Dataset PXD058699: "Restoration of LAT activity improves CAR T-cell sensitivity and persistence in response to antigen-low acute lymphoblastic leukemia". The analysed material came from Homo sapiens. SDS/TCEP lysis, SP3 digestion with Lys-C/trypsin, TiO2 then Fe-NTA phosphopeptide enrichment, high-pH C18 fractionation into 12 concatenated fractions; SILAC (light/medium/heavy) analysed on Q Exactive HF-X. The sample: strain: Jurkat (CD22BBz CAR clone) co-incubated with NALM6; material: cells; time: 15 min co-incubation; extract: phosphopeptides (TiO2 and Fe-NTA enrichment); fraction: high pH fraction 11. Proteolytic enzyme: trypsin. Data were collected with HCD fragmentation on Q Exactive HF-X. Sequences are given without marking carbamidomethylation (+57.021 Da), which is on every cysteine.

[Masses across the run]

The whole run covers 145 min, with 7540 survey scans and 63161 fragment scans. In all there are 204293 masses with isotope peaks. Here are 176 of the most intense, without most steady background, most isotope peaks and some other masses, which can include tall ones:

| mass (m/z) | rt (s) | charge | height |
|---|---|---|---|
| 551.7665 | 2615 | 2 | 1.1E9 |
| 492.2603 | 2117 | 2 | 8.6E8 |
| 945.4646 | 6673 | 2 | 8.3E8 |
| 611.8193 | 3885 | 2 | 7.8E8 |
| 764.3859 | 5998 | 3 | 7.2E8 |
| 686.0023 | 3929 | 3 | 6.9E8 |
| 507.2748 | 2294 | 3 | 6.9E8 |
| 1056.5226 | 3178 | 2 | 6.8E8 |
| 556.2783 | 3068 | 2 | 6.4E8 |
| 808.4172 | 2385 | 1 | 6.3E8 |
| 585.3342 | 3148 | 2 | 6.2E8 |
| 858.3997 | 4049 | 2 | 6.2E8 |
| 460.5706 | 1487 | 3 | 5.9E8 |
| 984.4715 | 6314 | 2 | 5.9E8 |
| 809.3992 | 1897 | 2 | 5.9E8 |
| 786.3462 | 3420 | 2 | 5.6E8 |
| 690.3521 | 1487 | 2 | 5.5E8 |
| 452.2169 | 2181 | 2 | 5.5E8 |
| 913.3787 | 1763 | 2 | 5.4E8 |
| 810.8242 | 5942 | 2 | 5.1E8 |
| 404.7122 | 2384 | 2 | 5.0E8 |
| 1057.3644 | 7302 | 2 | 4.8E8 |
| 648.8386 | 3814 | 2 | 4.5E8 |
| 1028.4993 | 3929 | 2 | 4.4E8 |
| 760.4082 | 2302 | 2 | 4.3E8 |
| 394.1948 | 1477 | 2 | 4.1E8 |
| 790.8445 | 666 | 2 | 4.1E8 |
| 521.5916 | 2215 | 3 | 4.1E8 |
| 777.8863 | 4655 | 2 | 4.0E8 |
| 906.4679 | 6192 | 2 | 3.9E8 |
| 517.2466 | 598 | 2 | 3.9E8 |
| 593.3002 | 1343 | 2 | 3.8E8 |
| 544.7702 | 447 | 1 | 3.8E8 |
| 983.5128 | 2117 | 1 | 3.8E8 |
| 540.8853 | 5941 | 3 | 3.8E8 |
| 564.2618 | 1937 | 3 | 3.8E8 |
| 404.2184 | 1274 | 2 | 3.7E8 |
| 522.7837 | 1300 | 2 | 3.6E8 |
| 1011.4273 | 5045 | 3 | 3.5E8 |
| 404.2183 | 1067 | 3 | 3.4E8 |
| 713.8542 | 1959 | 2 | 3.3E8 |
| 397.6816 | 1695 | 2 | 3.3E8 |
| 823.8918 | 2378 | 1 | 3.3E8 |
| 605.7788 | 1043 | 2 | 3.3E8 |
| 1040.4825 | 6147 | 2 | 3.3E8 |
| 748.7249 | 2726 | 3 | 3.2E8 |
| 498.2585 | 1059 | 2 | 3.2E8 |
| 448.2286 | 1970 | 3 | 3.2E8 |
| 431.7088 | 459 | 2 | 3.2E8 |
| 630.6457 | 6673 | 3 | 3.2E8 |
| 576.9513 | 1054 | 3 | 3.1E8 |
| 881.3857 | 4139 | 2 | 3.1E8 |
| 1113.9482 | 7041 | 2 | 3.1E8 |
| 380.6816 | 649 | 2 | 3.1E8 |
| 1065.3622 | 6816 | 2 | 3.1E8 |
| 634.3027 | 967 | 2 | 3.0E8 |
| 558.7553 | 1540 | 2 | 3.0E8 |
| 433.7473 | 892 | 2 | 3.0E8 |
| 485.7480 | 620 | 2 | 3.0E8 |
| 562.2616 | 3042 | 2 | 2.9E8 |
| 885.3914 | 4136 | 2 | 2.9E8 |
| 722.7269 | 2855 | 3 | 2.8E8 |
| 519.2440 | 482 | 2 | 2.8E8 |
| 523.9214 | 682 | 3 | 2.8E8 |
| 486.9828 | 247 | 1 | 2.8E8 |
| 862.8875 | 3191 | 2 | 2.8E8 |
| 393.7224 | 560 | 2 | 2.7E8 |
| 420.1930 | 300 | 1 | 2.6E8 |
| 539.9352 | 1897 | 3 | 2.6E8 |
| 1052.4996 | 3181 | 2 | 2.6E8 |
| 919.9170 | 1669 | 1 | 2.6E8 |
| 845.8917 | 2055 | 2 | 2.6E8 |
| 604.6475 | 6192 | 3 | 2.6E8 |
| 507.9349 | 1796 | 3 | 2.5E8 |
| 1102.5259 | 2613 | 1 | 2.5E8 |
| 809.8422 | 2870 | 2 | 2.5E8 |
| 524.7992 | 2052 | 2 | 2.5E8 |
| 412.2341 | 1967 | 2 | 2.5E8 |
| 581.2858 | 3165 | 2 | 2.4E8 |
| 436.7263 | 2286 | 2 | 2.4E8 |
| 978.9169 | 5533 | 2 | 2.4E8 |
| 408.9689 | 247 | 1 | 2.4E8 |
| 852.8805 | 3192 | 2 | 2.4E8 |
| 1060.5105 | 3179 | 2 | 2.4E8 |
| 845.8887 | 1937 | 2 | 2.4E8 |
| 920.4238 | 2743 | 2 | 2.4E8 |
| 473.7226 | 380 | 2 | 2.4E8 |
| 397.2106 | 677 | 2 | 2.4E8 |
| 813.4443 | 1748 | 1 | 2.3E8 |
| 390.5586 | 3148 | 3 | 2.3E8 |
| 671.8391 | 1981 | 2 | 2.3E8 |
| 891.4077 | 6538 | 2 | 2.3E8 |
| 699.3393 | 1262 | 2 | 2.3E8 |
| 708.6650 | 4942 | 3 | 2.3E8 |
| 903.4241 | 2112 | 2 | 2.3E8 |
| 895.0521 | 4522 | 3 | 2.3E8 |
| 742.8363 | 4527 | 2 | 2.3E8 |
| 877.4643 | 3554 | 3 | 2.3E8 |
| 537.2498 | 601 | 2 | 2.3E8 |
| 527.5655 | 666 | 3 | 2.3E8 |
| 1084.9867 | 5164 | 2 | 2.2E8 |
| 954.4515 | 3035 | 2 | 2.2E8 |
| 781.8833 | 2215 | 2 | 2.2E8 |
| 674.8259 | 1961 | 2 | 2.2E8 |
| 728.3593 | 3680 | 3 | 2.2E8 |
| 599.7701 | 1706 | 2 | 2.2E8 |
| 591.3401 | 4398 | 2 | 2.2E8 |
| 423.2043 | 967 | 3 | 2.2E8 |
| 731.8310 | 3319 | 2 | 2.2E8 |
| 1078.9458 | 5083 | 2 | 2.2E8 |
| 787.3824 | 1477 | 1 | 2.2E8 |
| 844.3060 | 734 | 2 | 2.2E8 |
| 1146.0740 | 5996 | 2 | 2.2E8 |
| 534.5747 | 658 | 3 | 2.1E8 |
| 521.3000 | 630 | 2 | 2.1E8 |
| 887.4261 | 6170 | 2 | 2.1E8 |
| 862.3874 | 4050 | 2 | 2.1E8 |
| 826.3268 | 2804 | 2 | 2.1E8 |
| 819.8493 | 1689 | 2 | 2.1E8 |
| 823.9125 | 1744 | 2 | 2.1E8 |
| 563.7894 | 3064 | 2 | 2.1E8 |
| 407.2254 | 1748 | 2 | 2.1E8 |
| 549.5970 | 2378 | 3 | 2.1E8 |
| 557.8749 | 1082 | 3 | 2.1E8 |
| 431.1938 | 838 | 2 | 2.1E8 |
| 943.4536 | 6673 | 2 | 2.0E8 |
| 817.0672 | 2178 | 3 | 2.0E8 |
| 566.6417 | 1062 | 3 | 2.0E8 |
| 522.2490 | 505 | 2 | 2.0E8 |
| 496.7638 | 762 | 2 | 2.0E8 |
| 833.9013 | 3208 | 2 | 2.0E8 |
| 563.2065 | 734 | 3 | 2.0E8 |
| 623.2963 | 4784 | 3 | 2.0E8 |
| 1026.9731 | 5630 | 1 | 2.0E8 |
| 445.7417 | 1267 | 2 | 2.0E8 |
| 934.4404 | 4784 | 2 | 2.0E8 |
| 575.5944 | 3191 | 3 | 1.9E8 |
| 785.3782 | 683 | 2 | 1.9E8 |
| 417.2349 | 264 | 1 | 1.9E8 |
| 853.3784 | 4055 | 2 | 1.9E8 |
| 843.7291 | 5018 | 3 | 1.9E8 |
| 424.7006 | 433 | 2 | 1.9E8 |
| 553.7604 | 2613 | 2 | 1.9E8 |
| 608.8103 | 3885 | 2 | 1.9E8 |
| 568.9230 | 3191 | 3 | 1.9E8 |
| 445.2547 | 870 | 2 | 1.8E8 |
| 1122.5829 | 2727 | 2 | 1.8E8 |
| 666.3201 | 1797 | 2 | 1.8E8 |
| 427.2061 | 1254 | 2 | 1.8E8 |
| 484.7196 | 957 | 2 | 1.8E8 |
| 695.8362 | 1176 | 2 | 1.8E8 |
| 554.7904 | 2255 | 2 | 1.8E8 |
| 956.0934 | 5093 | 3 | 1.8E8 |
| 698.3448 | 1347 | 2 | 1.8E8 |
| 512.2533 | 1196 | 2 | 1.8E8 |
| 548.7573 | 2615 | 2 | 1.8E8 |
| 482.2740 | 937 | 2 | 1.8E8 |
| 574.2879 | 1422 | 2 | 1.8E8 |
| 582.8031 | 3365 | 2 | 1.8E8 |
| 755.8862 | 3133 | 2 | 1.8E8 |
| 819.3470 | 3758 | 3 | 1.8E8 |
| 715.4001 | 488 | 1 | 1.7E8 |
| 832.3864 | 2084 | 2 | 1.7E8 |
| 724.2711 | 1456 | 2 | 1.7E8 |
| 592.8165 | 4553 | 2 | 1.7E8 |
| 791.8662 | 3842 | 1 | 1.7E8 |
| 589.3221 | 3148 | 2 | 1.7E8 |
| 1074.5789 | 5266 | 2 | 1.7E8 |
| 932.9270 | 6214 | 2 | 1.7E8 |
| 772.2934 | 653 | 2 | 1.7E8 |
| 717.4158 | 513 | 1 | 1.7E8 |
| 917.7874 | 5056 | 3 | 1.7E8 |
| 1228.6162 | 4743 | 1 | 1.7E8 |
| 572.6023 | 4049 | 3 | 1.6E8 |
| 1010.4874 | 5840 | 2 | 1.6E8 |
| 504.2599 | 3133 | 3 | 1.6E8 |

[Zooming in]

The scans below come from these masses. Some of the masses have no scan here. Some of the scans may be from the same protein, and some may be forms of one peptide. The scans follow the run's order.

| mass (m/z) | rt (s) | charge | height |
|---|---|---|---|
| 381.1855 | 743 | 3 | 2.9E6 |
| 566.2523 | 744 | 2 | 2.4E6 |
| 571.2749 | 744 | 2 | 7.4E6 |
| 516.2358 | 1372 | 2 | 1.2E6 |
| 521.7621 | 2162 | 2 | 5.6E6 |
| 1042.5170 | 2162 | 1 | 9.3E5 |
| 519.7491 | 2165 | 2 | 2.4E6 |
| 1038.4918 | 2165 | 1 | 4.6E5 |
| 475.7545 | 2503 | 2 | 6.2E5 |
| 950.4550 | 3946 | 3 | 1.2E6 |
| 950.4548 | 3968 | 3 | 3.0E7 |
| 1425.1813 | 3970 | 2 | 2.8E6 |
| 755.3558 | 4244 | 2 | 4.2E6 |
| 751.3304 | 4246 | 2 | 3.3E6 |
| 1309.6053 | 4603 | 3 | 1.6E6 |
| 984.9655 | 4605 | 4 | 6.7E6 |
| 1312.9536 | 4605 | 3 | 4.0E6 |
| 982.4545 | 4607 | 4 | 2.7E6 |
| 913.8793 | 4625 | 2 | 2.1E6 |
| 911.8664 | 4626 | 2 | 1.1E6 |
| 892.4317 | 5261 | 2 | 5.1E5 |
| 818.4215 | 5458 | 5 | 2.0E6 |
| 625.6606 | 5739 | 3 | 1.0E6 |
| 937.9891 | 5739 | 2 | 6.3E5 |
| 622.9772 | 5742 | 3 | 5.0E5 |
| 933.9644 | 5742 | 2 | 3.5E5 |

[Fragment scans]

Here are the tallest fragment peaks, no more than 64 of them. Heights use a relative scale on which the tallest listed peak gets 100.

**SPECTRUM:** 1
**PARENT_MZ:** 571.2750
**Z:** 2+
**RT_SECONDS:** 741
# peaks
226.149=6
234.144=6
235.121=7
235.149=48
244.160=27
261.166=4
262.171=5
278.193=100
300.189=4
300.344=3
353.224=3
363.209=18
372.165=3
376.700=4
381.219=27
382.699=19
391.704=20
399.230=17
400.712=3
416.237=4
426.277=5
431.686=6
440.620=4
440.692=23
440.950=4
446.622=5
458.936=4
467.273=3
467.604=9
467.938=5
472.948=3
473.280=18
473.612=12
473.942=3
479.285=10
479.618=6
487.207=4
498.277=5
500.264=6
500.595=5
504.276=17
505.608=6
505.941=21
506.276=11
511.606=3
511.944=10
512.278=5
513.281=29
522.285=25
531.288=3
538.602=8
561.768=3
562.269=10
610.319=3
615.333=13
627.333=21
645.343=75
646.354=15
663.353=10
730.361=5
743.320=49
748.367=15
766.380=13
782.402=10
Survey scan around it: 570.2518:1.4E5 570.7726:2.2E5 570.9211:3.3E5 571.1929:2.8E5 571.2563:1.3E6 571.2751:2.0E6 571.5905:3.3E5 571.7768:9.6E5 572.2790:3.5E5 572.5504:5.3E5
Interpretation: EK[+4.0251]HPNSS[+79.9663]PR[+6.0201]
Assignment confidence: high
Close rivals: none in contention
Source protein: AT-rich interactive domain-containing protein 4A (ARID4A, P29374)
Explained peaks: HP internal 235.12 | b2-H2O+ 244.16 | y2-NH3+ 261.17 | b2+ 262.17 | y2+ 278.19 | y6++ 372.17 | b3-H2O+ 381.22 | y7-H3PO4++ 391.70 | b3+ 399.23 | y7-H2O++ 431.69 | y7++ 440.69 | precursor-H3PO4++ 522.29 | precursor-H2O++ 562.27 | y6-H3PO4+ 645.34 | y6+ 743.32 | b7-H3PO4+ 766.38 | y7-H3PO4+ 782.40

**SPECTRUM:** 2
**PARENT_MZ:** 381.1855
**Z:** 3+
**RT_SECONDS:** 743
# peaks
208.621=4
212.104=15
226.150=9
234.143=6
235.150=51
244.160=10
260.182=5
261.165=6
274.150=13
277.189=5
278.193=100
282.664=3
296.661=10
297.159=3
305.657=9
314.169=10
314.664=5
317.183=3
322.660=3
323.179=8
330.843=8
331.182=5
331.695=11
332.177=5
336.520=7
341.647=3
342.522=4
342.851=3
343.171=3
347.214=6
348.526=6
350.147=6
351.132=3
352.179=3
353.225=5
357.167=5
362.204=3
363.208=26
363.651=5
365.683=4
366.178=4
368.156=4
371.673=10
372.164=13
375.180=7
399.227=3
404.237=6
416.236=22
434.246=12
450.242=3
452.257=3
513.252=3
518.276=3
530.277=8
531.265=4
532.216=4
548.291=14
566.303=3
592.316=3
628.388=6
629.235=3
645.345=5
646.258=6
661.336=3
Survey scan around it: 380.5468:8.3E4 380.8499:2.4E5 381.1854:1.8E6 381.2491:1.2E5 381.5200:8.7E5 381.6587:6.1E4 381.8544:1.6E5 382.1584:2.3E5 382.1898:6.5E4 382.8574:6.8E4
The same neutral mass as scan 1, in a different charge state and at about the same time. Shared peaks include scan 1's b3+, y2+ and y6++.
Interpretation: EK[+4.0251]HPNSS[+79.9663]PR[+6.0201]
Assignment confidence: high
Close rivals: none in contention
Source protein: AT-rich interactive domain-containing protein 4A (ARID4A, P29374)
Explained peaks: PN internal 212.10 | b2-H2O+ 244.16 | y2-H2O+ 260.18 | y2-NH3+ 261.17 | y2+ 278.19 | b5-H2O++ 296.66 | y6-H3PO4++ 323.18 | y3-H3PO4+ 347.21 | precursor-H3PO4+++ 348.53 | y6-NH3++ 363.65 | y6++ 372.16 | precursor-H2O+++ 375.18 | b3+ 399.23 | y4-H3PO4+ 434.25 | y4+ 532.22 | y5-H3PO4+ 548.29 | b5-H2O+ 592.32 | y5-NH3+ 629.24 | y6-H3PO4+ 645.35 | y5+ 646.26

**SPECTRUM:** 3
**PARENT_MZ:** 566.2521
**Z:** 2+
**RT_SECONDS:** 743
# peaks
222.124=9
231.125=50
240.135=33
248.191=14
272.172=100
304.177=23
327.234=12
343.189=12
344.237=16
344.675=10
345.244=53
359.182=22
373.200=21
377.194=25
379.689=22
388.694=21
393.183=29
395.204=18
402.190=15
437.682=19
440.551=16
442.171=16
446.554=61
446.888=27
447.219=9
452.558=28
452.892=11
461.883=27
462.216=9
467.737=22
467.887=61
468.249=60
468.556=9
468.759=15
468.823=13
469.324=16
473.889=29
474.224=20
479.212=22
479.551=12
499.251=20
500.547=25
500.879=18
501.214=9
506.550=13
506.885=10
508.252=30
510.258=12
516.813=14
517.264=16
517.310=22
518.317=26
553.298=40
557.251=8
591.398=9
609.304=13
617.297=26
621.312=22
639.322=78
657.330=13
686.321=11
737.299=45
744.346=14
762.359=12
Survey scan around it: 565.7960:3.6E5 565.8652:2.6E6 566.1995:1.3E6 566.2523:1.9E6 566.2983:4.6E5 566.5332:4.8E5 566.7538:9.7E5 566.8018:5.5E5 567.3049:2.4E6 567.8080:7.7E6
Interpretation: EKHPNSS[+79.9663]PR
Assignment confidence: high
Close rivals: EKHPNS[+79.9663]SPR, very low
Source protein: AT-rich interactive domain-containing protein 4A (ARID4A, P29374)
Explained peaks (best match): b2-H2O+ 240.14 | y2+ 272.17 | b3-H2O+ 377.19 | y7-H3PO4++ 388.69 | b3+ 395.20 | y7++ 437.68 | precursor-H3PO4++ 517.26 | precursor-H2O++ 557.25 | y6-H3PO4+ 639.32 | y6+ 737.30 | b7-H3PO4+ 762.36

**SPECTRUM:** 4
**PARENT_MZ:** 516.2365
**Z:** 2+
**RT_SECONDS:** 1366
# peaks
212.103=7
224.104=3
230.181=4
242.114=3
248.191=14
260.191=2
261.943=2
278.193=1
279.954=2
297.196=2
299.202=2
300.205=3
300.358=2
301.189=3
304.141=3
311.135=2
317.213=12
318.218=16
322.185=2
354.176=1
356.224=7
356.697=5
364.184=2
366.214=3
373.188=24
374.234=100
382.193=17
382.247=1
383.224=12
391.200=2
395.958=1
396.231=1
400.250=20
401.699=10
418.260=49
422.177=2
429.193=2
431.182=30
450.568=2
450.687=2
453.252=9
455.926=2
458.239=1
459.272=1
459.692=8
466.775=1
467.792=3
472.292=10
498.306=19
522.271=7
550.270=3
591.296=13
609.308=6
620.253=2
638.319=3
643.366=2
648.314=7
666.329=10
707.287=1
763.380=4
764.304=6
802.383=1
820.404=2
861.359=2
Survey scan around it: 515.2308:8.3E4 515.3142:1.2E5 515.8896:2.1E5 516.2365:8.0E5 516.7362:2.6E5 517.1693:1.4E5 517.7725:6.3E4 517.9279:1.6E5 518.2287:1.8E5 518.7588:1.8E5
Interpretation: LGPGSS[+79.9663]GGSAR[+6.0201]
Assignment confidence: very high
Close rivals: none in contention
Source protein: Transmembrane protein 11, mitochondrial (TMEM11, P17152)
Explained peaks: GPG internal 212.10 | PGS-H2O internal 224.10 | PGS internal 242.11 | y3-NH3+ 322.19 | y9-H3PO4++ 382.19 | y4+ 396.23 | y9-H2O++ 422.18 | y9++ 431.18 | y10-H2O++ 450.69 | y5+ 453.25 | y10++ 459.69 | y6-H3PO4+ 522.27 | y7-H3PO4+ 609.31 | y6+ 620.25 | y8-H3PO4+ 666.33 | y7+ 707.29 | y9-H3PO4+ 763.38 | y8+ 764.30 | y10-H3PO4+ 820.40 | y9+ 861.36

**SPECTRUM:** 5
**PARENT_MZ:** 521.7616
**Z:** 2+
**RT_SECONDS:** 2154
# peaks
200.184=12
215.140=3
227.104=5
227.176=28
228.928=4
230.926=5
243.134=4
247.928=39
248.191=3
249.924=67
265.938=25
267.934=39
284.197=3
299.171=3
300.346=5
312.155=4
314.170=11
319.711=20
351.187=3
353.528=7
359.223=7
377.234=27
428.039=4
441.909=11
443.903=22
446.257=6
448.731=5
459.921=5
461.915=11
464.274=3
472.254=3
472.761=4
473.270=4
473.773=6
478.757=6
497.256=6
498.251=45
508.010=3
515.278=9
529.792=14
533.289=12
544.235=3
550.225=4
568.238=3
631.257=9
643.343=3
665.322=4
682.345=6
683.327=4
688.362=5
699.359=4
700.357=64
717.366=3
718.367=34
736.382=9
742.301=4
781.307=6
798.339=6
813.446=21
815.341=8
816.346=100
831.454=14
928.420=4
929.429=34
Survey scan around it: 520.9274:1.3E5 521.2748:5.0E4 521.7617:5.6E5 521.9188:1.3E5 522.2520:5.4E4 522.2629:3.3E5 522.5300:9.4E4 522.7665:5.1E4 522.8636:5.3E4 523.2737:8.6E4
Interpretation: ILGQSS[+79.9663]PEK[+4.0251]
Assignment confidence: high
Close rivals: none in contention
Source protein: AT-rich interactive domain-containing protein 4A (ARID4A, P29374)
Explained peaks: b2+ 227.18 | b3+ 284.20 | LGQ internal 299.17 | y3-H2O+ 359.22 | y3+ 377.23 | y4-H3PO4+ 446.26 | y5-H3PO4+ 533.29 | y4+ 544.24 | y7-H3PO4+ 718.37 | y6-NH3+ 742.30 | y7-H2O+ 798.34 | y7+ 816.35 | y8-H3PO4+ 831.45 | y8+ 929.43

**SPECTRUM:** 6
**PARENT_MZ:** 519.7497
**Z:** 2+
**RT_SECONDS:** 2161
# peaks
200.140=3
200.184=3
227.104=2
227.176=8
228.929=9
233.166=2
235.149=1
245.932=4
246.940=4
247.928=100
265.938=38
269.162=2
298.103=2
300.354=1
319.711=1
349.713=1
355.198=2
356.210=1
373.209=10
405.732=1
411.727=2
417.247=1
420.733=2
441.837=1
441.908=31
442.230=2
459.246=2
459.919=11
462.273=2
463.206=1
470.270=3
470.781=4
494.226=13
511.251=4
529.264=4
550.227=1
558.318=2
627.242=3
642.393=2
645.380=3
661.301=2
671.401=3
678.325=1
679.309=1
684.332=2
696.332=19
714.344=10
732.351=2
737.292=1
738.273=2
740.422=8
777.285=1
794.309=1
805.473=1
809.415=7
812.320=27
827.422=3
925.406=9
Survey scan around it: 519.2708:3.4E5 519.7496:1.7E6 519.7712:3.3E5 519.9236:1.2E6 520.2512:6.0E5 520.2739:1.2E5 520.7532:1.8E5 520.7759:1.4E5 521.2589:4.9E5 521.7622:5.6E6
Relative to scan 5, the neutral mass is about 4.02 Da lighter. Shared peaks include that scan's b2+. Shifted by that mass: scan 5's y3+ to 373.21, y7+ to 812.32, y8+ to 925.41.
Interpretation: ILGQSS[+79.9663]PEK
Assignment confidence: high
Close rivals: ILGQS[+79.9663]SPEK, very low
Source protein: AT-rich interactive domain-containing protein 4A (ARID4A, P29374)
Explained peaks (best match): b2+ 227.18 | y3-H2O+ 355.20 | y3+ 373.21 | y4-H3PO4+ 442.23 | y8++ 463.21 | y5-H3PO4+ 529.26 | y5+ 627.24 | y7-H3PO4+ 714.34 | y6-H2O+ 737.29 | y6-NH3+ 738.27 | y7-H2O+ 794.31 | y7+ 812.32 | y8-H3PO4+ 827.42 | y8+ 925.41

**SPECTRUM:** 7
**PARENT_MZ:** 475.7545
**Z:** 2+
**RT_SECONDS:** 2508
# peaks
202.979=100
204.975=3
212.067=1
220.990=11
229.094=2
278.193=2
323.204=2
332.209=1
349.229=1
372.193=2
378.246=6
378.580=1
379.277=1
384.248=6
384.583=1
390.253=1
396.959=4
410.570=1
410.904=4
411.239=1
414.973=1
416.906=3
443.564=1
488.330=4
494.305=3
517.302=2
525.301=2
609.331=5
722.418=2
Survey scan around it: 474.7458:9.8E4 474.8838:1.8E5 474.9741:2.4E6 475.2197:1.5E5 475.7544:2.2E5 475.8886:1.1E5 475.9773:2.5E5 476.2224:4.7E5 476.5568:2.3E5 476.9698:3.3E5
Interpretation: NNIDDVVR[+6.0201]
Assignment confidence: high
Close rivals: none in contention
Source protein: Phosphatidylinositol 3,4,5-trisphosphate 3-phosphatase and dual-specificity protein phosphatase PTEN (PTEN, P60484)
Explained peaks: b2-NH3+ 212.07 | b2+ 229.09 | y3+ 379.28 | y4+ 494.31 | y5+ 609.33 | y6+ 722.42

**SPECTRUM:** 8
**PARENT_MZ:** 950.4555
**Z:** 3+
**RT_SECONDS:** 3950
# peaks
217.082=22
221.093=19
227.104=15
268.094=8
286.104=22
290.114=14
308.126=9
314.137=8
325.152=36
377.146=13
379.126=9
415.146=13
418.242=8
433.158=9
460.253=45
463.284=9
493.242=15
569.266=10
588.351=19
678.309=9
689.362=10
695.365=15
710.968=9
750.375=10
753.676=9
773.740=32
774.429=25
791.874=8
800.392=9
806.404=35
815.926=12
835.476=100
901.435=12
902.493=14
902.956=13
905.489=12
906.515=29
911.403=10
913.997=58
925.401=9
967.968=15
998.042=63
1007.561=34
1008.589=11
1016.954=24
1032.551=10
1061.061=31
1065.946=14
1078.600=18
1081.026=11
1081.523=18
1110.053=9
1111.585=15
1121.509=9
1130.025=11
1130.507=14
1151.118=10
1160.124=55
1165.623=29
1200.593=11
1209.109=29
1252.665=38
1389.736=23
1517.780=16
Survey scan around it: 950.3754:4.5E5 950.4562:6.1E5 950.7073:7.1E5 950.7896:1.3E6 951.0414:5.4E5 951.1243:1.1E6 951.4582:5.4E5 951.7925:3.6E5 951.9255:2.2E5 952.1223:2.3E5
Interpretation: ESSEPTGS[+79.9663]PAPVIQHSSATAPSNGLSVR[+6.0201]
Assignment confidence: very high
Close rivals: none in contention
Source protein: Cyclic AMP-dependent transcription factor ATF-7 (ATF7, P17544)
Explained peaks: b2+ 217.08 | EP internal 227.10 | b3-H2O+ 286.10 | SEP internal 314.14 | b4-H2O+ 415.15 | y8++ 418.24 | b4+ 433.16 | y14++ 695.37 | y8+ 835.48 | y18-NH3++ 905.49 | y9+ 906.52 | y18++ 914.00 | b10-H3PO4+ 925.40 | y20++ 998.04 | y10+ 1007.56 | y21-H3PO4++ 1032.55 | y22-H3PO4++ 1061.06 | y11+ 1078.60 | y22++ 1110.05 | y23-H3PO4++ 1111.59 | b12-H3PO4+ 1121.51 | y24-H3PO4++ 1160.12 | y12+ 1165.62 | y24-NH3++ 1200.59 | y24++ 1209.11 | y13+ 1252.67 | y14+ 1389.74 | y15+ 1517.78

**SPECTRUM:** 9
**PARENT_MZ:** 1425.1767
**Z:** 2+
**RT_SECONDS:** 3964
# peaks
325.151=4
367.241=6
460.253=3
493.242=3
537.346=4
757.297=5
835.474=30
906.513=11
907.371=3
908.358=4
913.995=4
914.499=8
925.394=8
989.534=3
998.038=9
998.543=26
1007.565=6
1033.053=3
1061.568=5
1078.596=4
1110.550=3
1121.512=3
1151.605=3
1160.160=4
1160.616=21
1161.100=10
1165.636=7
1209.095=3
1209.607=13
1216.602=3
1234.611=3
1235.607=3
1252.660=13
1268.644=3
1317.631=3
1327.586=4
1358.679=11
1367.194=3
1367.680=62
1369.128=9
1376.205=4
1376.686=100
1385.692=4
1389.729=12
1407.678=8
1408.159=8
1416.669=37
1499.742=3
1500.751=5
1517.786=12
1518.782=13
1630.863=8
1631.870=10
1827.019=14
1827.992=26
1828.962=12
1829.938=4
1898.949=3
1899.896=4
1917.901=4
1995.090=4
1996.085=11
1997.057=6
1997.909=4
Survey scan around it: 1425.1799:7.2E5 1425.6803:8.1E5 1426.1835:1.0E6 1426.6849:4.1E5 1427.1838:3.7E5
Same neutral mass as scan 8, at another charge and at about the same time. Recurring here: scan 8's y11+, y12+, y13+, y14+, y15+, y18++, y20++ and y24++.
Interpretation: ESSEPTGS[+79.9663]PAPVIQHSSATAPSNGLSVR[+6.0201]
Assignment confidence: moderate
Close rivals: ESS[+79.9663]EPTGSPAPVIQHSSATAPSNGLSVR[+6.0201], very low; ESSEPT[+79.9663]GSPAPVIQHSSATAPSNGLSVR[+6.0201], very low
Source protein: Cyclic AMP-dependent transcription factor ATF-7 (ATF7, P17544)
Explained peaks (best match): y3+ 367.24 | y5+ 537.35 | b8-H3PO4+ 757.30 | y8+ 835.47 | y9+ 906.51 | y18++ 914.00 | y18++ M+1 914.50 | b10-H3PO4+ 925.39 | y20++ 998.04 | y10+ 1007.57 | y11-NH3+ 1061.57 | y11+ 1078.60 | b12-H3PO4+ 1121.51 | y12+ 1165.64 | y24++ 1209.10 | y13+ 1252.66 | y14+ 1389.73 | precursor-NH3++ 1416.67 | y15-NH3+ 1500.75 | y15+ 1517.79 | y15+ M+1 1518.78 | y16+ 1630.86 | y16+ M+1 1631.87 | y20+ 1995.09

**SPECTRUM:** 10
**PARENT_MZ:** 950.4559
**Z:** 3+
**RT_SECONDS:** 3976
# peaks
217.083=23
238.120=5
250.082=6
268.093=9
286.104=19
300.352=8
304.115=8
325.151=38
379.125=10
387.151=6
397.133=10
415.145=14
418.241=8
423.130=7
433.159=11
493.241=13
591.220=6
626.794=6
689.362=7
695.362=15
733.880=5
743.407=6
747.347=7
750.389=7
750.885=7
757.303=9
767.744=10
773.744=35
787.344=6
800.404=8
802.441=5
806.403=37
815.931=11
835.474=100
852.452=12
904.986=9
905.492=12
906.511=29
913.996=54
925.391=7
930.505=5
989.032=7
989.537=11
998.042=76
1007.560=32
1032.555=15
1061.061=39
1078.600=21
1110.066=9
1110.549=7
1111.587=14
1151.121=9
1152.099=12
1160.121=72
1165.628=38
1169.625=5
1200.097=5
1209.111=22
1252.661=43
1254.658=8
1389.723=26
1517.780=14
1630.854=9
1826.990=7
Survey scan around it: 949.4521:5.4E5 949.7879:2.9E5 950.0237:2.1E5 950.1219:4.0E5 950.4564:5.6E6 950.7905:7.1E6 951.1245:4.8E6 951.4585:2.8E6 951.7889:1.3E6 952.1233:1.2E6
Same precursor as scan 8 and at about the same time. Recurring here: that scan's y12+, y13+, y14+, y14++, y15+, y18++, y20++ and y24++.
Interpretation: ESSEPTGS[+79.9663]PAPVIQHSSATAPSNGLSVR[+6.0201]
Assignment confidence: very high
Close rivals: none in contention
Source protein: Cyclic AMP-dependent transcription factor ATF-7 (ATF7, P17544)
Explained peaks: b2+ 217.08 | b3-H2O+ 286.10 | b3+ 304.12 | b4-H2O+ 415.15 | y8++ 418.24 | PTGS[+79.9663] internal 423.13 | b4+ 433.16 | PTGS[+79.9663]PA internal 591.22 | y14++ 695.36 | y15-H2O++ 750.39 | y15-NH3++ 750.89 | b8-H3PO4+ 757.30 | y16++ 815.93 | y8+ 835.47 | y18-H2O++ 904.99 | y18-NH3++ 905.49 | y9+ 906.51 | y18++ 914.00 | b10-H3PO4+ 925.39 | y20-H2O++ 989.03 | y20-H2O++ M+1 989.54 | y20++ 998.04 | y10+ 1007.56 | y21-H3PO4++ 1032.56 | y22-H3PO4++ 1061.06 | y11+ 1078.60 | y23-H3PO4++ 1111.59 | y24-H3PO4++ 1160.12 | y12+ 1165.63 | y24-H2O++ 1200.10 | y24++ 1209.11 | y13+ 1252.66 | y14+ 1389.72 | y15+ 1517.78 | y16+ 1630.85 | y18+ 1826.99

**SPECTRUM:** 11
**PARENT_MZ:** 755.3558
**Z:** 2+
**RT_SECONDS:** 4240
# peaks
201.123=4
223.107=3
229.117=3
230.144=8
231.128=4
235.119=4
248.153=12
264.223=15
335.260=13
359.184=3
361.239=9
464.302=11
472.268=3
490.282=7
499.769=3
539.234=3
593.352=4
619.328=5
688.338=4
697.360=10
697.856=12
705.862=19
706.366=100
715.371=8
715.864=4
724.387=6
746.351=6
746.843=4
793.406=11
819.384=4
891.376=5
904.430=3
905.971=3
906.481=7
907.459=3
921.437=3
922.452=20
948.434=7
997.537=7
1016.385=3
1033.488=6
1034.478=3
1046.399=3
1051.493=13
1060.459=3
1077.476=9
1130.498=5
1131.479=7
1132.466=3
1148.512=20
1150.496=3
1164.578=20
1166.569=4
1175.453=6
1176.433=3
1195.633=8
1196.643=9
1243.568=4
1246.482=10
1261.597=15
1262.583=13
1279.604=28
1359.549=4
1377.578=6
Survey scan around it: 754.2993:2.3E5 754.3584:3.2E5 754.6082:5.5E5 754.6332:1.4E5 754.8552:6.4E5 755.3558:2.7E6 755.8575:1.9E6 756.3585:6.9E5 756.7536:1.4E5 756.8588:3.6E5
Interpretation: K[+4.0251]DLEES[+79.9663]MEEALK[+4.0251]
Assignment confidence: very high
Close rivals: none in contention
Source protein: AT-rich interactive domain-containing protein 4A (ARID4A, P29374)
Explained peaks: DL-CO internal 201.12 | DL internal 229.12 | b2-H2O+ 230.14 | b2-NH3+ 231.13 | b2+ 248.15 | y2+ 264.22 | y3+ 335.26 | b3+ 361.24 | y4+ 464.30 | b4-H2O+ 472.27 | b4+ 490.28 | b9-H3PO4++ 539.23 | y5+ 593.35 | b5+ 619.33 | b6-H3PO4+ 688.34 | precursor-H3PO4++ 706.37 | y6+ 724.39 | precursor-H2O++ 746.35 | precursor-NH3++ 746.84 | y7-H3PO4+ 793.41 | b7-H3PO4+ 819.38 | y7+ 891.38 | y8-H3PO4+ 922.45 | b8-H3PO4+ 948.43 | b8+ 1046.40 | y9-H3PO4+ 1051.49 | b9-H3PO4+ 1077.48 | y9-H2O+ 1131.48 | b10-H3PO4+ 1148.51 | y10-H3PO4+ 1164.58 | b9+ 1175.45 | b10+ 1246.48 | b11-H3PO4+ 1261.60 | y11-H3PO4+ 1279.60 | b11+ 1359.55 | y11+ 1377.58

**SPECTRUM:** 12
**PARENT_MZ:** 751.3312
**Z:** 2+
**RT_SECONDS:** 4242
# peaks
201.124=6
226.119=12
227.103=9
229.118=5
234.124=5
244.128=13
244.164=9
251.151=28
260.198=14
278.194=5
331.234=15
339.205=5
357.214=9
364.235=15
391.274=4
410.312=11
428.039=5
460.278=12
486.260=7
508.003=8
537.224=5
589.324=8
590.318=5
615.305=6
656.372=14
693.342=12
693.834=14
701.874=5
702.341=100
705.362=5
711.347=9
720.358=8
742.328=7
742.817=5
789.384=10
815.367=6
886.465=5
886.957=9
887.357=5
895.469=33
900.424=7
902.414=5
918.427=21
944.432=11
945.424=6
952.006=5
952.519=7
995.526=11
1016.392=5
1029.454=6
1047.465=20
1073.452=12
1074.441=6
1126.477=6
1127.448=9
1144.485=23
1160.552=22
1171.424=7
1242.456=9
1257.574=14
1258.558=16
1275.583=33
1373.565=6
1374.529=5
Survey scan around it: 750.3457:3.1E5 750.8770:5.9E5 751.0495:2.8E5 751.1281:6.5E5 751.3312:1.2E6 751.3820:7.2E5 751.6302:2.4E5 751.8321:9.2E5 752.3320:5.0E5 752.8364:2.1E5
Interpretation: KDLEES[+79.9663]MEEALK
Assignment confidence: very high
Close rivals: none in contention
Source protein: AT-rich interactive domain-containing protein 4A (ARID4A, P29374)
Explained peaks: DL-CO internal 201.12 | b2-H2O+ 226.12 | b2-NH3+ 227.10 | DL internal 229.12 | b2+ 244.13 | y2+ 260.20 | y3+ 331.23 | b3-H2O+ 339.21 | b3+ 357.21 | y4+ 460.28 | b4+ 486.26 | b9-H3PO4++ 537.22 | y5+ 589.32 | b5+ 615.31 | precursor-H3PO4++ 702.34 | y6+ 720.36 | precursor-H2O++ 742.33 | precursor-NH3++ 742.82 | y7-H3PO4+ 789.38 | b7-H3PO4+ 815.37 | y7+ 887.36 | y8-H3PO4+ 918.43 | y8+ 1016.39 | y9-H3PO4+ 1047.47 | b9-H3PO4+ 1073.45 | y9-H2O+ 1127.45 | b10-H3PO4+ 1144.49 | y10-H3PO4+ 1160.55 | b9+ 1171.42 | b10+ 1242.46 | b11-H3PO4+ 1257.57 | y11-H3PO4+ 1275.58 | y11+ 1373.57

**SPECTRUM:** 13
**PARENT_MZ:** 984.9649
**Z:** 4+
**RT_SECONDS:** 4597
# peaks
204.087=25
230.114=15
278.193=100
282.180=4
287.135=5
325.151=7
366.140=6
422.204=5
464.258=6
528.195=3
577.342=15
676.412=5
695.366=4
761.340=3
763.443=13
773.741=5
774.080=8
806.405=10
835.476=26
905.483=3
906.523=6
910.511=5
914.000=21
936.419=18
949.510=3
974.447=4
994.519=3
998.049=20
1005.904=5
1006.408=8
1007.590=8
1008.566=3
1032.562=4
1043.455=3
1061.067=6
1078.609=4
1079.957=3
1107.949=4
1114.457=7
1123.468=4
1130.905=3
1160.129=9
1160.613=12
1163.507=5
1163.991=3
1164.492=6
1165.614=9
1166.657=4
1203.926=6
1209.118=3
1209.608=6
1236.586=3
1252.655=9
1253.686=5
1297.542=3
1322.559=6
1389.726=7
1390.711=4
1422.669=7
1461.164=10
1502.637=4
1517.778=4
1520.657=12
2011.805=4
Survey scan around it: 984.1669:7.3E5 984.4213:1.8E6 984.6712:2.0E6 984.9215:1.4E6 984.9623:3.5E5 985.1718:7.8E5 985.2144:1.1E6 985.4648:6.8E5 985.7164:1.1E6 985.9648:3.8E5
Relative to scan 10, this peptide measures about 1087.48 Da heavier. Shared peaks include scan 10's y12+, y13+, y14+, y14++, y15+, y18++, y20++ and y24++. Moved by the same mass: that scan's b4+ to 1520.66 (b13+ here).
Interpretation: TQGYLES[+79.9663]PK[+4.0251]ESSEPTGS[+79.9663]PAPVIQHSSATAPSNGLSVR[+6.0201]
Assignment confidence: moderate
Close rivals: TQGYLESPK[+4.0251]ES[+79.9663]SEPTGS[+79.9663]PAPVIQHSSATAPSNGLSVR[+6.0201], very low
Source protein: Cyclic AMP-dependent transcription factor ATF-7 (ATF7, P17544)
Explained peaks (best match): b2+ 230.11 | b3+ 287.14 | y14++ 695.37 | b7-H3PO4+ 761.34 | y24+++ 806.41 | y8+ 835.48 | y18-NH3++ 905.48 | y9+ 906.52 | y18++ 914.00 | y19++ 949.51 | y20++ 998.05 | y21-H3PO4++ 1032.56 | y22-H3PO4++ 1061.07 | y11+ 1078.61 | y24-H3PO4++ 1160.13 | y12+ 1165.61 | y24++ 1209.12 | y35+++ 1236.59 | y13+ 1252.66 | y14+ 1389.73 | b13-H3PO4+ 1422.67 | b13-H2O+ 1502.64 | y15+ 1517.78 | b13+ 1520.66

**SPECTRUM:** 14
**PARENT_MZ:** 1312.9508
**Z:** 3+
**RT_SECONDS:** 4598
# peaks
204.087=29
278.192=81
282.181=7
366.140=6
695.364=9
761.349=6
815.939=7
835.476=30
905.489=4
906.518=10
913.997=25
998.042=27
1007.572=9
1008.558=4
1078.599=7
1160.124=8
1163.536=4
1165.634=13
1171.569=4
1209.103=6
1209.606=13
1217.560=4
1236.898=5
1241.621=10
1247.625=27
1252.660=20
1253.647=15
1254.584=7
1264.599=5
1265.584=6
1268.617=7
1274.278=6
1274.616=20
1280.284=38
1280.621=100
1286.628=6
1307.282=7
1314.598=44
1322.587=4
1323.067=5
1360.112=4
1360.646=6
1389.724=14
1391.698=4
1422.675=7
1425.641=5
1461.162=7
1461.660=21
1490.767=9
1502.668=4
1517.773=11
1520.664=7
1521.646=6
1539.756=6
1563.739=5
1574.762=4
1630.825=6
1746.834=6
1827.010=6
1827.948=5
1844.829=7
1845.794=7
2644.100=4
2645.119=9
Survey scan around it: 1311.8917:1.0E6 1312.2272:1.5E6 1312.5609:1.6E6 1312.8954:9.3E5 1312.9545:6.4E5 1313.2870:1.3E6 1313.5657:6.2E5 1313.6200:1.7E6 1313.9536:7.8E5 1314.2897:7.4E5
Against scan 10, this peptide measures about 1087.48 Da heavier. Recurring here: that scan's y14+, y14++, y15+, y16++, y18+, y18++, y20++ and y24++. Moved by the same mass: scan 10's b4+ to 1520.66 (b13+ here).
Interpretation: TQGYLES[+79.9663]PK[+4.0251]ESSEPTGS[+79.9663]PAPVIQHSSATAPSNGLSVR[+6.0201]
Assignment confidence: low
Close rivals: T[+79.9663]QGYLESPK[+4.0251]ESSEPTGS[+79.9663]PAPVIQHSSATAPSNGLSVR[+6.0201], very low; TQGYLES[+79.9663]PK[+4.0251]ESSEPT[+79.9663]GSPAPVIQHSSATAPSNGLSVR[+6.0201], very low
Source protein: Cyclic AMP-dependent transcription factor ATF-7 (ATF7, P17544)
Explained peaks (best match): y14++ 695.36 | b7-H3PO4+ 761.35 | y16++ 815.94 | y8+ 835.48 | y18-NH3++ 905.49 | y9+ 906.52 | y18++ 914.00 | y20++ 998.04 | y10+ 1007.57 | y11+ 1078.60 | y24-H3PO4++ 1160.12 | y12+ 1165.63 | y24++ 1209.10 | y24++ M+1 1209.61 | b10+ 1217.56 | y13+ 1252.66 | y25-H2O++ 1264.60 | precursor-H3PO4+++ 1280.28 | precursor-H3PO4+++ M+1 1280.62 | precursor-NH3+++ 1307.28 | y27++ 1360.65 | y14+ 1389.72 | b13-H3PO4+ 1422.68 | y30-H3PO4++ 1490.77 | y15+ 1517.77 | b13+ 1520.66 | y30++ 1539.76 | y18+ 1827.01

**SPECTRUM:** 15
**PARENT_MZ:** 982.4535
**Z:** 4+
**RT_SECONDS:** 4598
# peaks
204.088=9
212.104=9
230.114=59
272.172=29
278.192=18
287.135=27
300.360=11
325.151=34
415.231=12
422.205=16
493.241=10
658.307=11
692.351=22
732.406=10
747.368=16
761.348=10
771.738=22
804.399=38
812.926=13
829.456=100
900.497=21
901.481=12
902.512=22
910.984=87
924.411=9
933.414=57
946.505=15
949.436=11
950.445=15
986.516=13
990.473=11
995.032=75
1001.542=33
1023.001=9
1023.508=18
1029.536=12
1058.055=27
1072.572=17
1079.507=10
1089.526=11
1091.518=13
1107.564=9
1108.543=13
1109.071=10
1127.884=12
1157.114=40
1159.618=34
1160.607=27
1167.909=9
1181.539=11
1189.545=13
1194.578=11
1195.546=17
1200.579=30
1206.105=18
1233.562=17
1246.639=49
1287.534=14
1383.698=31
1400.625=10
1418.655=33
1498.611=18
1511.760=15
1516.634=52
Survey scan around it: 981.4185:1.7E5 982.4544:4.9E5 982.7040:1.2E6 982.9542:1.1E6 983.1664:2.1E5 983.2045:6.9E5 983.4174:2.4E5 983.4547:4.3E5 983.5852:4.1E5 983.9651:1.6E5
Interpretation: TQGYLES[+79.9663]PKESSEPTGS[+79.9663]PAPVIQHSSATAPSNGLSVR
Assignment confidence: high
Close rivals: TQGYLESPKES[+79.9663]SEPTGS[+79.9663]PAPVIQHSSATAPSNGLSVR, very low
Source protein: Cyclic AMP-dependent transcription factor ATF-7 (ATF7, P17544)
Explained peaks (best match): b2-H2O+ 212.10 | b2+ 230.11 | b3+ 287.14 | y8++ 415.23 | PKESSE internal 658.31 | y14++ 692.35 | y7+ 732.41 | y15-H2O++ 747.37 | b7-H3PO4+ 761.35 | y24+++ 804.40 | y16++ 812.93 | y8+ 829.46 | y9+ 900.50 | y18++ 910.98 | y19++ 946.51 | y20-NH3++ 986.52 | y20++ 995.03 | y10+ 1001.54 | y30+++ 1023.51 | y21-H3PO4++ 1029.54 | y22-H3PO4++ 1058.06 | y11+ 1072.57 | y24-H3PO4++ 1157.11 | y12+ 1159.62 | b34+++ 1189.55 | y24++ 1206.11 | y13+ 1246.64 | y14+ 1383.70 | b13-H3PO4+ 1418.66 | b13-H2O+ 1498.61 | y15+ 1511.76 | b13+ 1516.63

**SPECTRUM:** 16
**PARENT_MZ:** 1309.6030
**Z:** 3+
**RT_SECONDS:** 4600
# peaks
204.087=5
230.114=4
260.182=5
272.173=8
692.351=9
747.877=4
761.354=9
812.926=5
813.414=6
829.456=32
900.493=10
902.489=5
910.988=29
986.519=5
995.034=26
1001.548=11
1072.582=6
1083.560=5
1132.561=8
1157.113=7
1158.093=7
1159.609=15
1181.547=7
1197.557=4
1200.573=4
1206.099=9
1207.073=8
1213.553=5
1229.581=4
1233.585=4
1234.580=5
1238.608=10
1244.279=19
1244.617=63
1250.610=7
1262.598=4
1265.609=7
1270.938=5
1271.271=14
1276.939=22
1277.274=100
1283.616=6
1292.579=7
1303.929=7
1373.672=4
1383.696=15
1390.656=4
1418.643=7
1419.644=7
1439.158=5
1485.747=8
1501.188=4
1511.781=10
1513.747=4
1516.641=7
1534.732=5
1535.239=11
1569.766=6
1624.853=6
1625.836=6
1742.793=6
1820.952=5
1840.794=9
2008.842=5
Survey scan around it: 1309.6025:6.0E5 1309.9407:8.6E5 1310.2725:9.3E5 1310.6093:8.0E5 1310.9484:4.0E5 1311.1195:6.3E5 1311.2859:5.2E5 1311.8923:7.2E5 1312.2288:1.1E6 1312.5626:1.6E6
The same neutral mass as scan 15, in a different charge state and at about the same time. The peaks in common include scan 15's y12+, y14+, y14++, y15+, y16++, y18++, y20++ and y24++.
Interpretation: TQGYLES[+79.9663]PKESSEPTGS[+79.9663]PAPVIQHSSATAPSNGLSVR
Assignment confidence: moderate
Close rivals: TQGYLES[+79.9663]PKESSEPT[+79.9663]GSPAPVIQHSSATAPSNGLSVR, very low
Source protein: Cyclic AMP-dependent transcription factor ATF-7 (ATF7, P17544), if the peptide is right
Explained peaks (best match): b2+ 230.11 | y14++ 692.35 | y15-NH3++ 747.88 | b7-H3PO4+ 761.35 | y16++ 812.93 | y8+ 829.46 | y9+ 900.49 | y18-NH3++ 902.49 | y18++ 910.99 | y20-NH3++ 986.52 | y20++ 995.03 | y10+ 1001.55 | y11+ 1072.58 | y24-H3PO4++ 1157.11 | y12+ 1159.61 | y24-NH3++ 1197.56 | y24++ 1206.10 | precursor-H3PO4+++ 1276.94 | precursor-NH3+++ 1303.93 | y14+ 1383.70 | b13-H3PO4+ 1418.64 | b13-H3PO4+ M+1 1419.64 | y30-H3PO4++ 1485.75 | y15+ 1511.78 | b13+ 1516.64 | y30++ 1534.73 | y30++ M+1 1535.24 | y16+ 1624.85 | y18+ 1820.95 | b17-H3PO4+ 1840.79 | b19-H3PO4+ 2008.84

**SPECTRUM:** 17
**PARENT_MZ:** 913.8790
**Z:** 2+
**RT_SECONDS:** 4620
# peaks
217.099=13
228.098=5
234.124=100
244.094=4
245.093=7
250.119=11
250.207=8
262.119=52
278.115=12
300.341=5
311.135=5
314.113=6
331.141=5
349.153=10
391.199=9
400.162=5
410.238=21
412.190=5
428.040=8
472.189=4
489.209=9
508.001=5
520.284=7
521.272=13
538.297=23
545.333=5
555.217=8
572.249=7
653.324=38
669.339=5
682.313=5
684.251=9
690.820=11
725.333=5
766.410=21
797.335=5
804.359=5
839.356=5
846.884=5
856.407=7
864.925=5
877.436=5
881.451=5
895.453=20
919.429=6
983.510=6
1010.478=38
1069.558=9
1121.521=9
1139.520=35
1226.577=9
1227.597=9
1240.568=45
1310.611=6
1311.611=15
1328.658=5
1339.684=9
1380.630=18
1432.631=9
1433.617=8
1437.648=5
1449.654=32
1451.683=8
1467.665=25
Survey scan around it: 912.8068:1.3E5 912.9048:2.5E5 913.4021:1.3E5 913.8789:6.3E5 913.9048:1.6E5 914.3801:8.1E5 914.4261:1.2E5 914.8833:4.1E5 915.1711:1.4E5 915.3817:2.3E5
Interpretation: NFSS[+79.9663]ATEDEIDQCVK[+4.0251]
Assignment confidence: very high
Close rivals: none in contention
Source protein: AT-rich interactive domain-containing protein 4A (ARID4A, P29374)
Explained peaks: a2+ 234.12 | DQ internal 244.09 | b2-NH3+ 245.09 | y2+ 250.21 | b2+ 262.12 | b3-H2O+ 331.14 | b3+ 349.15 | y3+ 410.24 | b5-H3PO4+ 489.21 | y4-H2O+ 520.28 | y4-NH3+ 521.27 | y4+ 538.30 | y5+ 653.32 | y12-H3PO4++ 690.82 | y6+ 766.41 | y7-H2O+ 877.44 | y7+ 895.45 | y8+ 1010.48 | y9-H2O+ 1121.52 | y9+ 1139.52 | y10+ 1240.57 | y11+ 1311.61 | y12-H3PO4+ 1380.63 | y13-H3PO4+ 1467.67

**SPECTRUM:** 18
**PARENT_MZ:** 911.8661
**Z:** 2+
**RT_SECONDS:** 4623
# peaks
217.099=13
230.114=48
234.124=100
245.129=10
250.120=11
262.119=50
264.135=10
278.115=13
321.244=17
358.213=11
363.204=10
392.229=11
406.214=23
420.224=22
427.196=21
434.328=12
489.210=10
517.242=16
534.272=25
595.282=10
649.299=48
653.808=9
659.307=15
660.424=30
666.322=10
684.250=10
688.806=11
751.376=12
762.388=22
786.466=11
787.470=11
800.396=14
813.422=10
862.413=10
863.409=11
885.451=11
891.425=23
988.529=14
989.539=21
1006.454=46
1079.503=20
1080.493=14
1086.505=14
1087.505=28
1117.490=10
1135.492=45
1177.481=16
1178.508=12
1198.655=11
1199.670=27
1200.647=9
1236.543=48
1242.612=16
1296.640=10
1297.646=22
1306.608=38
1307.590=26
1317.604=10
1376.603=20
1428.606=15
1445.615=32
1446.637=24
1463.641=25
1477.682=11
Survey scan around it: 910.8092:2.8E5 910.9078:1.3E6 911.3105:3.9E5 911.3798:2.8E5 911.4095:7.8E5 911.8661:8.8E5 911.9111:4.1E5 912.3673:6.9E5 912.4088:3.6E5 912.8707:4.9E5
Against scan 17, this peptide measures about 4.03 Da lighter. Recurring here: scan 17's b2+. Shifted by that mass: that scan's y3+ to 406.21, y4+ to 534.27, y5+ to 649.30, y6+ to 762.39, y7+ to 891.43.
Interpretation: NFSS[+79.9663]ATEDEIDQCVK
Assignment confidence: high
Close rivals: none in contention
Source protein: AT-rich interactive domain-containing protein 4A (ARID4A, P29374)
Explained peaks: a2+ 234.12 | b2+ 262.12 | y3+ 406.21 | b5-H3PO4+ 489.21 | y4-NH3+ 517.24 | y4+ 534.27 | y5+ 649.30 | y12-H3PO4++ 688.81 | y6+ 762.39 | y7+ 891.43 | y8+ 1006.45 | y9-H2O+ 1117.49 | y9+ 1135.49 | y10+ 1236.54 | y11+ 1307.59 | y12-H3PO4+ 1376.60 | y13-H3PO4+ 1463.64

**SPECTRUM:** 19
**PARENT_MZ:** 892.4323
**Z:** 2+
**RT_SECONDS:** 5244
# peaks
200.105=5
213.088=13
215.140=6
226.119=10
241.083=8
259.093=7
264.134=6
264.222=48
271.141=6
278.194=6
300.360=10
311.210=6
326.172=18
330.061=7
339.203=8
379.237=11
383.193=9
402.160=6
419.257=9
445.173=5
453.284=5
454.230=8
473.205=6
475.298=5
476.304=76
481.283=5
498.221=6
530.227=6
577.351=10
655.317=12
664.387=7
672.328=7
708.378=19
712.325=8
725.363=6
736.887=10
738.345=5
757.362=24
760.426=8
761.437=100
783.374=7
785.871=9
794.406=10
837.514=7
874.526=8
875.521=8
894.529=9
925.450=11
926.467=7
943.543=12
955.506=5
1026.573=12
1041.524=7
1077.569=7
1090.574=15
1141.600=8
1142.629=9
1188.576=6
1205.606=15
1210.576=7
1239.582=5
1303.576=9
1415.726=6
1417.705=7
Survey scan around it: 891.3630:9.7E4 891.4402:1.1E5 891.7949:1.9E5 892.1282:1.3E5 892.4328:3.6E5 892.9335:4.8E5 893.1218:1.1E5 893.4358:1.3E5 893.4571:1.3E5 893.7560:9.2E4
Interpretation: AAAGPLDM[+15.9949]S[+79.9663]LPSTPDIK[+4.0251]
Assignment confidence: very high
Close rivals: none in contention
Source protein: Cyclic AMP-dependent transcription factor ATF-7 (ATF7, P17544)
Explained peaks: AAG internal 200.11 | PD internal 213.09 | AGP internal 226.12 | y2+ 264.22 | b4+ 271.14 | PLD internal 326.17 | AGPL internal 339.20 | GPLD internal 383.19 | a6+ 453.28 | PLDM[+15.9949] internal 473.21 | y4+ 476.30 | b6+ 481.28 | PSTPD internal 498.22 | y5+ 577.35 | y6+ 664.39 | y13-H3PO4++ 708.38 | y13-CH4SO++ 725.36 | y14-H3PO4++ 736.89 | y13++ 757.36 | y7+ 761.44 | y14++ 785.87 | y8+ 874.53 | b10-H3PO4+ 925.45 | y9-H3PO4+ 943.54 | y9+ 1041.52 | y10-H3PO4+ 1090.57 | y10+ 1188.58 | y11-H3PO4+ 1205.61 | b13-H3PO4+ 1210.58 | y11-CH4SO+ 1239.58 | y11+ 1303.58 | y13-H3PO4+ 1415.73

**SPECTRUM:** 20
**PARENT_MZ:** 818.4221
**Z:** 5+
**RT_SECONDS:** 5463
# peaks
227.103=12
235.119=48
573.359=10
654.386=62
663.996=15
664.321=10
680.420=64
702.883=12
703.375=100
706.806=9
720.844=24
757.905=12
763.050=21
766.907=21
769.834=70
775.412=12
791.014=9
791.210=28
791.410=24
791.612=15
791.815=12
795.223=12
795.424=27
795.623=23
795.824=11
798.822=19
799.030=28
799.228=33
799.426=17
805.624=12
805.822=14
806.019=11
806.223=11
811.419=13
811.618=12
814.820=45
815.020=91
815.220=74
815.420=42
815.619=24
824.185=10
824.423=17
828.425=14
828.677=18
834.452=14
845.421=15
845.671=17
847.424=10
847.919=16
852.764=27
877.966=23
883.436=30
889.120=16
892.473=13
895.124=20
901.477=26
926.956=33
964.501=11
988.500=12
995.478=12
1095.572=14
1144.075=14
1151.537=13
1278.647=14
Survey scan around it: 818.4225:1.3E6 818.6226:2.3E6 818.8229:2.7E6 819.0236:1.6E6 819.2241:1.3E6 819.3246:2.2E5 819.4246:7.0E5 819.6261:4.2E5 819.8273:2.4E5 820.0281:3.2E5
Interpretation: HPELTK[+4.0251]PPPLM[+15.9949]AAEPTAPLSHSASSDPADR[+6.0201]LS[+79.9663]PFLAAR[+6.0201]
Assignment confidence: high
Close rivals: none in contention
Source protein: TBC1 domain family member 24 (TBC1D24, Q9ULP9)
Explained peaks: PE internal 227.10 | b2+ 235.12 | PELTK[+4.0251] internal 573.36 | y12-H3PO4++ 654.39 | y18+++ 664.00 | y6+ 680.42 | y12++ 703.38 | b14-H2O++ 757.91 | y21+++ 763.05 | b14++ 766.91 | y37^5 791.01 | y37^5 M+1 791.21 | y37^5 M+2 791.41 | y37^5 M+3 791.61 | precursor-H3PO4^5 798.82 | precursor-CH4SO^5 805.62 | precursor-CH4SO^5 M+1 805.82 | precursor-CH4SO^5 M+2 806.02 | precursor-CH4SO^5 M+3 806.22 | precursor-H2O^5 814.82 | precursor-NH3^5 815.02 | precursor-NH3^5 M+1 815.22 | precursor-NH3^5 M+2 815.42 | precursor-NH3^5 M+3 815.62 | y16-H3PO4++ 834.45 | y7+ 847.42 | y15++ 847.92 | y24+++ 852.76 | y17-H3PO4++ 877.97 | y16++ 883.44 | b17-H2O++ 892.47 | b26+++ 895.12 | b17++ 901.48 | y17++ 926.96 | y18++ 995.48 | y21++ 1144.08 | y24++ 1278.65

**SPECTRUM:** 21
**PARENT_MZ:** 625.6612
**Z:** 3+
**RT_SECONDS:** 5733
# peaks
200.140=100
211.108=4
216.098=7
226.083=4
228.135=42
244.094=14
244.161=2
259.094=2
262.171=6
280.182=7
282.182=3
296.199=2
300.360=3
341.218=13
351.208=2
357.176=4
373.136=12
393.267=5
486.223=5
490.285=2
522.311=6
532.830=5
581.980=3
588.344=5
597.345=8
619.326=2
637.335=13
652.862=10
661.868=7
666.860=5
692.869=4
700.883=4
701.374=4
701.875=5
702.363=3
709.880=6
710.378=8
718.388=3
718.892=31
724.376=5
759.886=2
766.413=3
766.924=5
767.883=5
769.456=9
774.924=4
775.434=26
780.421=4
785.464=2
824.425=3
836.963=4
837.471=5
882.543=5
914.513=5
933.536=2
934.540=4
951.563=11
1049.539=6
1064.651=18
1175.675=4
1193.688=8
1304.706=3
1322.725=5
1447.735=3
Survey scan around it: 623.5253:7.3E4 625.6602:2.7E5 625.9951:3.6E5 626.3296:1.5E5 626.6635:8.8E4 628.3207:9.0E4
Interpretation: NLINEELS[+79.9663]LK[+4.0251]DELEK[+4.0251]
Assignment confidence: very high
Close rivals: none in contention
Source protein: AT-rich interactive domain-containing protein 4A (ARID4A, P29374)
Explained peaks: a2+ 200.14 | b2-NH3+ 211.11 | NE-CO internal 216.10 | NE-H2O internal 226.08 | b2+ 228.14 | NE internal 244.09 | EE internal 259.09 | y2-H2O+ 262.17 | y2+ 280.18 | b3+ 341.22 | INE internal 357.18 | NEE internal 373.14 | y3+ 393.27 | INEE internal 486.22 | LK[+4.0251]DE internal 490.29 | y4+ 522.31 | y9-H3PO4++ 532.83 | y10-H3PO4++ 597.35 | y5-H2O+ 619.33 | y5+ 637.34 | y11-H3PO4++ 661.87 | b12-H3PO4++ 692.87 | y12-H3PO4++ 718.89 | y12++ 767.88 | y6+ 769.46 | y13-H3PO4++ 775.43 | y13++ 824.43 | y7+ 882.54 | y8-H3PO4+ 951.56 | y8+ 1049.54 | y9-H3PO4+ 1064.65 | y10-H3PO4+ 1193.69 | y11-H3PO4+ 1322.73

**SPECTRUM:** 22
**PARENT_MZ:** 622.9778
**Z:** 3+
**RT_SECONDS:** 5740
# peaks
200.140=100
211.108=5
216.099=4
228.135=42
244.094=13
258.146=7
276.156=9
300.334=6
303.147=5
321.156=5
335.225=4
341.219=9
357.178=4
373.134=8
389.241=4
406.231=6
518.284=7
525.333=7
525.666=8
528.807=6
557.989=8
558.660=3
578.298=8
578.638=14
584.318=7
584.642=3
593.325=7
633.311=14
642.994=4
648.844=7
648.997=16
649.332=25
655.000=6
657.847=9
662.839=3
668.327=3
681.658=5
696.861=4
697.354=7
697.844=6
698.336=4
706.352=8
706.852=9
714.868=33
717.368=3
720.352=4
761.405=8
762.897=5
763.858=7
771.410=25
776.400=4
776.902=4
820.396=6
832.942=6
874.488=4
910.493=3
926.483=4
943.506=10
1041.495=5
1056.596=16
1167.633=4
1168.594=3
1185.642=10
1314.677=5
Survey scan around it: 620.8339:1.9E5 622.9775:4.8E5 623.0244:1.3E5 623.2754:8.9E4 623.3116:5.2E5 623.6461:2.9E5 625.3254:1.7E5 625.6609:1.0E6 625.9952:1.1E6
Compared with scan 21, the neutral mass is about 8.05 Da lighter. Shared peaks include scan 21's b2+ and b3+. Shifted by that mass, divided by the ion's charge: scan 21's y6+ to 761.41, y7+ to 874.49, y8+ to 1041.50, y12++ to 763.86, y13++ to 820.40.
Interpretation: NLINEELS[+79.9663]LKDELEK
Assignment confidence: very high
Close rivals: none in contention
Source protein: AT-rich interactive domain-containing protein 4A (ARID4A, P29374)
Explained peaks: a2+ 200.14 | b2-NH3+ 211.11 | NE-CO internal 216.10 | b2+ 228.14 | NE internal 244.09 | y2-H2O+ 258.15 | y2+ 276.16 | b3+ 341.22 | INE internal 357.18 | NEE internal 373.13 | y3+ 389.24 | y4+ 518.28 | y9-H3PO4++ 528.81 | y10-H3PO4++ 593.33 | y5+ 633.31 | y11-H3PO4++ 657.85 | y12-H3PO4++ 714.87 | y6+ 761.41 | y12++ 763.86 | y13-H3PO4++ 771.41 | y13++ 820.40 | y7+ 874.49 | y8-H3PO4+ 943.51 | y8+ 1041.50 | y9-H3PO4+ 1056.60 | y10-H3PO4+ 1185.64 | y11-H3PO4+ 1314.68

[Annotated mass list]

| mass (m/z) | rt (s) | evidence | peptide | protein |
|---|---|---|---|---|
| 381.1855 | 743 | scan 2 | EK[+4.0251]HPNSS[+79.9663]PR[+6.0201] | ARID4A |
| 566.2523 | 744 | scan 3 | EKHPNSS[+79.9663]PR (site uncertain) | ARID4A |
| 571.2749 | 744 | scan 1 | EK[+4.0251]HPNSS[+79.9663]PR[+6.0201] | ARID4A |
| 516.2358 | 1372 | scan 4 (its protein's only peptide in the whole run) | LGPGSS[+79.9663]GGSAR[+6.0201] | TMEM11 (rests on one peptide) |
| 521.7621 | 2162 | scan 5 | ILGQSS[+79.9663]PEK[+4.0251] | ARID4A |
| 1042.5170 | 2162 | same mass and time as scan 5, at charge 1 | ILGQSS[+79.9663]PEK[+4.0251] | ARID4A |
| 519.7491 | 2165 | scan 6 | ILGQSS[+79.9663]PEK (site uncertain) | ARID4A |
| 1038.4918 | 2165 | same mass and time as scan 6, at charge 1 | ILGQSS[+79.9663]PEK (site uncertain) | ARID4A |
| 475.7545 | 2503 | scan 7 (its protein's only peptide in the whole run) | NNIDDVVR[+6.0201] | PTEN (rests on one peptide) |
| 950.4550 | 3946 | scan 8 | ESSEPTGS[+79.9663]PAPVIQHSSATAPSNGLSVR[+6.0201] | ATF7 |
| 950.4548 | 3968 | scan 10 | ESSEPTGS[+79.9663]PAPVIQHSSATAPSNGLSVR[+6.0201] | ATF7 |
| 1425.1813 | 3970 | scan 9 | ESSEPTGS[+79.9663]PAPVIQHSSATAPSNGLSVR[+6.0201] (site uncertain) | ATF7 |
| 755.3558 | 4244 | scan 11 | K[+4.0251]DLEES[+79.9663]MEEALK[+4.0251] | ARID4A |
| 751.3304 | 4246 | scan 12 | KDLEES[+79.9663]MEEALK | ARID4A |
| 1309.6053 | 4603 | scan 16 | TQGYLES[+79.9663]PKESSEPTGS[+79.9663]PAPVIQHSSATAPSNGLSVR (uncertain) | ATF7, if the peptide is right |
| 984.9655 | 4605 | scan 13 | TQGYLES[+79.9663]PK[+4.0251]ESSEPTGS[+79.9663]PAPVIQHSSATAPSNGLSVR[+6.0201] (site uncertain) | ATF7 |
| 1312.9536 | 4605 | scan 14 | TQGYLES[+79.9663]PK[+4.0251]ESSEPTGS[+79.9663]PAPVIQHSSATAPSNGLSVR[+6.0201] (site uncertain) | ATF7 |
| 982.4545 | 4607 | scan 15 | TQGYLES[+79.9663]PKESSEPTGS[+79.9663]PAPVIQHSSATAPSNGLSVR (site uncertain) | ATF7 |
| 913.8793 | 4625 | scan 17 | NFSS[+79.9663]ATEDEIDQCVK[+4.0251] | ARID4A |
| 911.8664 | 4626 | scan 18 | NFSS[+79.9663]ATEDEIDQCVK | ARID4A |
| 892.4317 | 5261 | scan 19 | AAAGPLDM[+15.9949]S[+79.9663]LPSTPDIK[+4.0251] | ATF7 |
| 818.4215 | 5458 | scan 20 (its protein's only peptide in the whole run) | HPELTK[+4.0251]PPPLM[+15.9949]AAEPTAPLSHSASSDPADR[+6.0201]LS[+79.9663]PFLAAR[+6.0201] | TBC1D24 (rests on one peptide) |
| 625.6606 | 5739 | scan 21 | NLINEELS[+79.9663]LK[+4.0251]DELEK[+4.0251] | ARID4A |
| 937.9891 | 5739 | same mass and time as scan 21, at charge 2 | NLINEELS[+79.9663]LK[+4.0251]DELEK[+4.0251] | ARID4A |
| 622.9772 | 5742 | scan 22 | NLINEELS[+79.9663]LKDELEK | ARID4A |
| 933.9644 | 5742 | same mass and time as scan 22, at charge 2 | NLINEELS[+79.9663]LKDELEK | ARID4A |

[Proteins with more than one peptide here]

- Scans 1, 2, 3, 5, 6, 11, 12, 17, 18, 21 and 22: 5 peptides of AT-rich interactive domain-containing protein 4A (ARID4A, P29374). These scans cover residues 422-433, 709-723, 837-851, 859-867 and 1158-1166 of its 1257 residues.
- Scans 8, 9, 10, 13, 14, 15 and 19: 3 peptides of Cyclic AMP-dependent transcription factor ATF-7 (ATF7, P17544). These scans cover residues 89-105 and 407-443 of its 483 residues. Scan 16 may belong here too.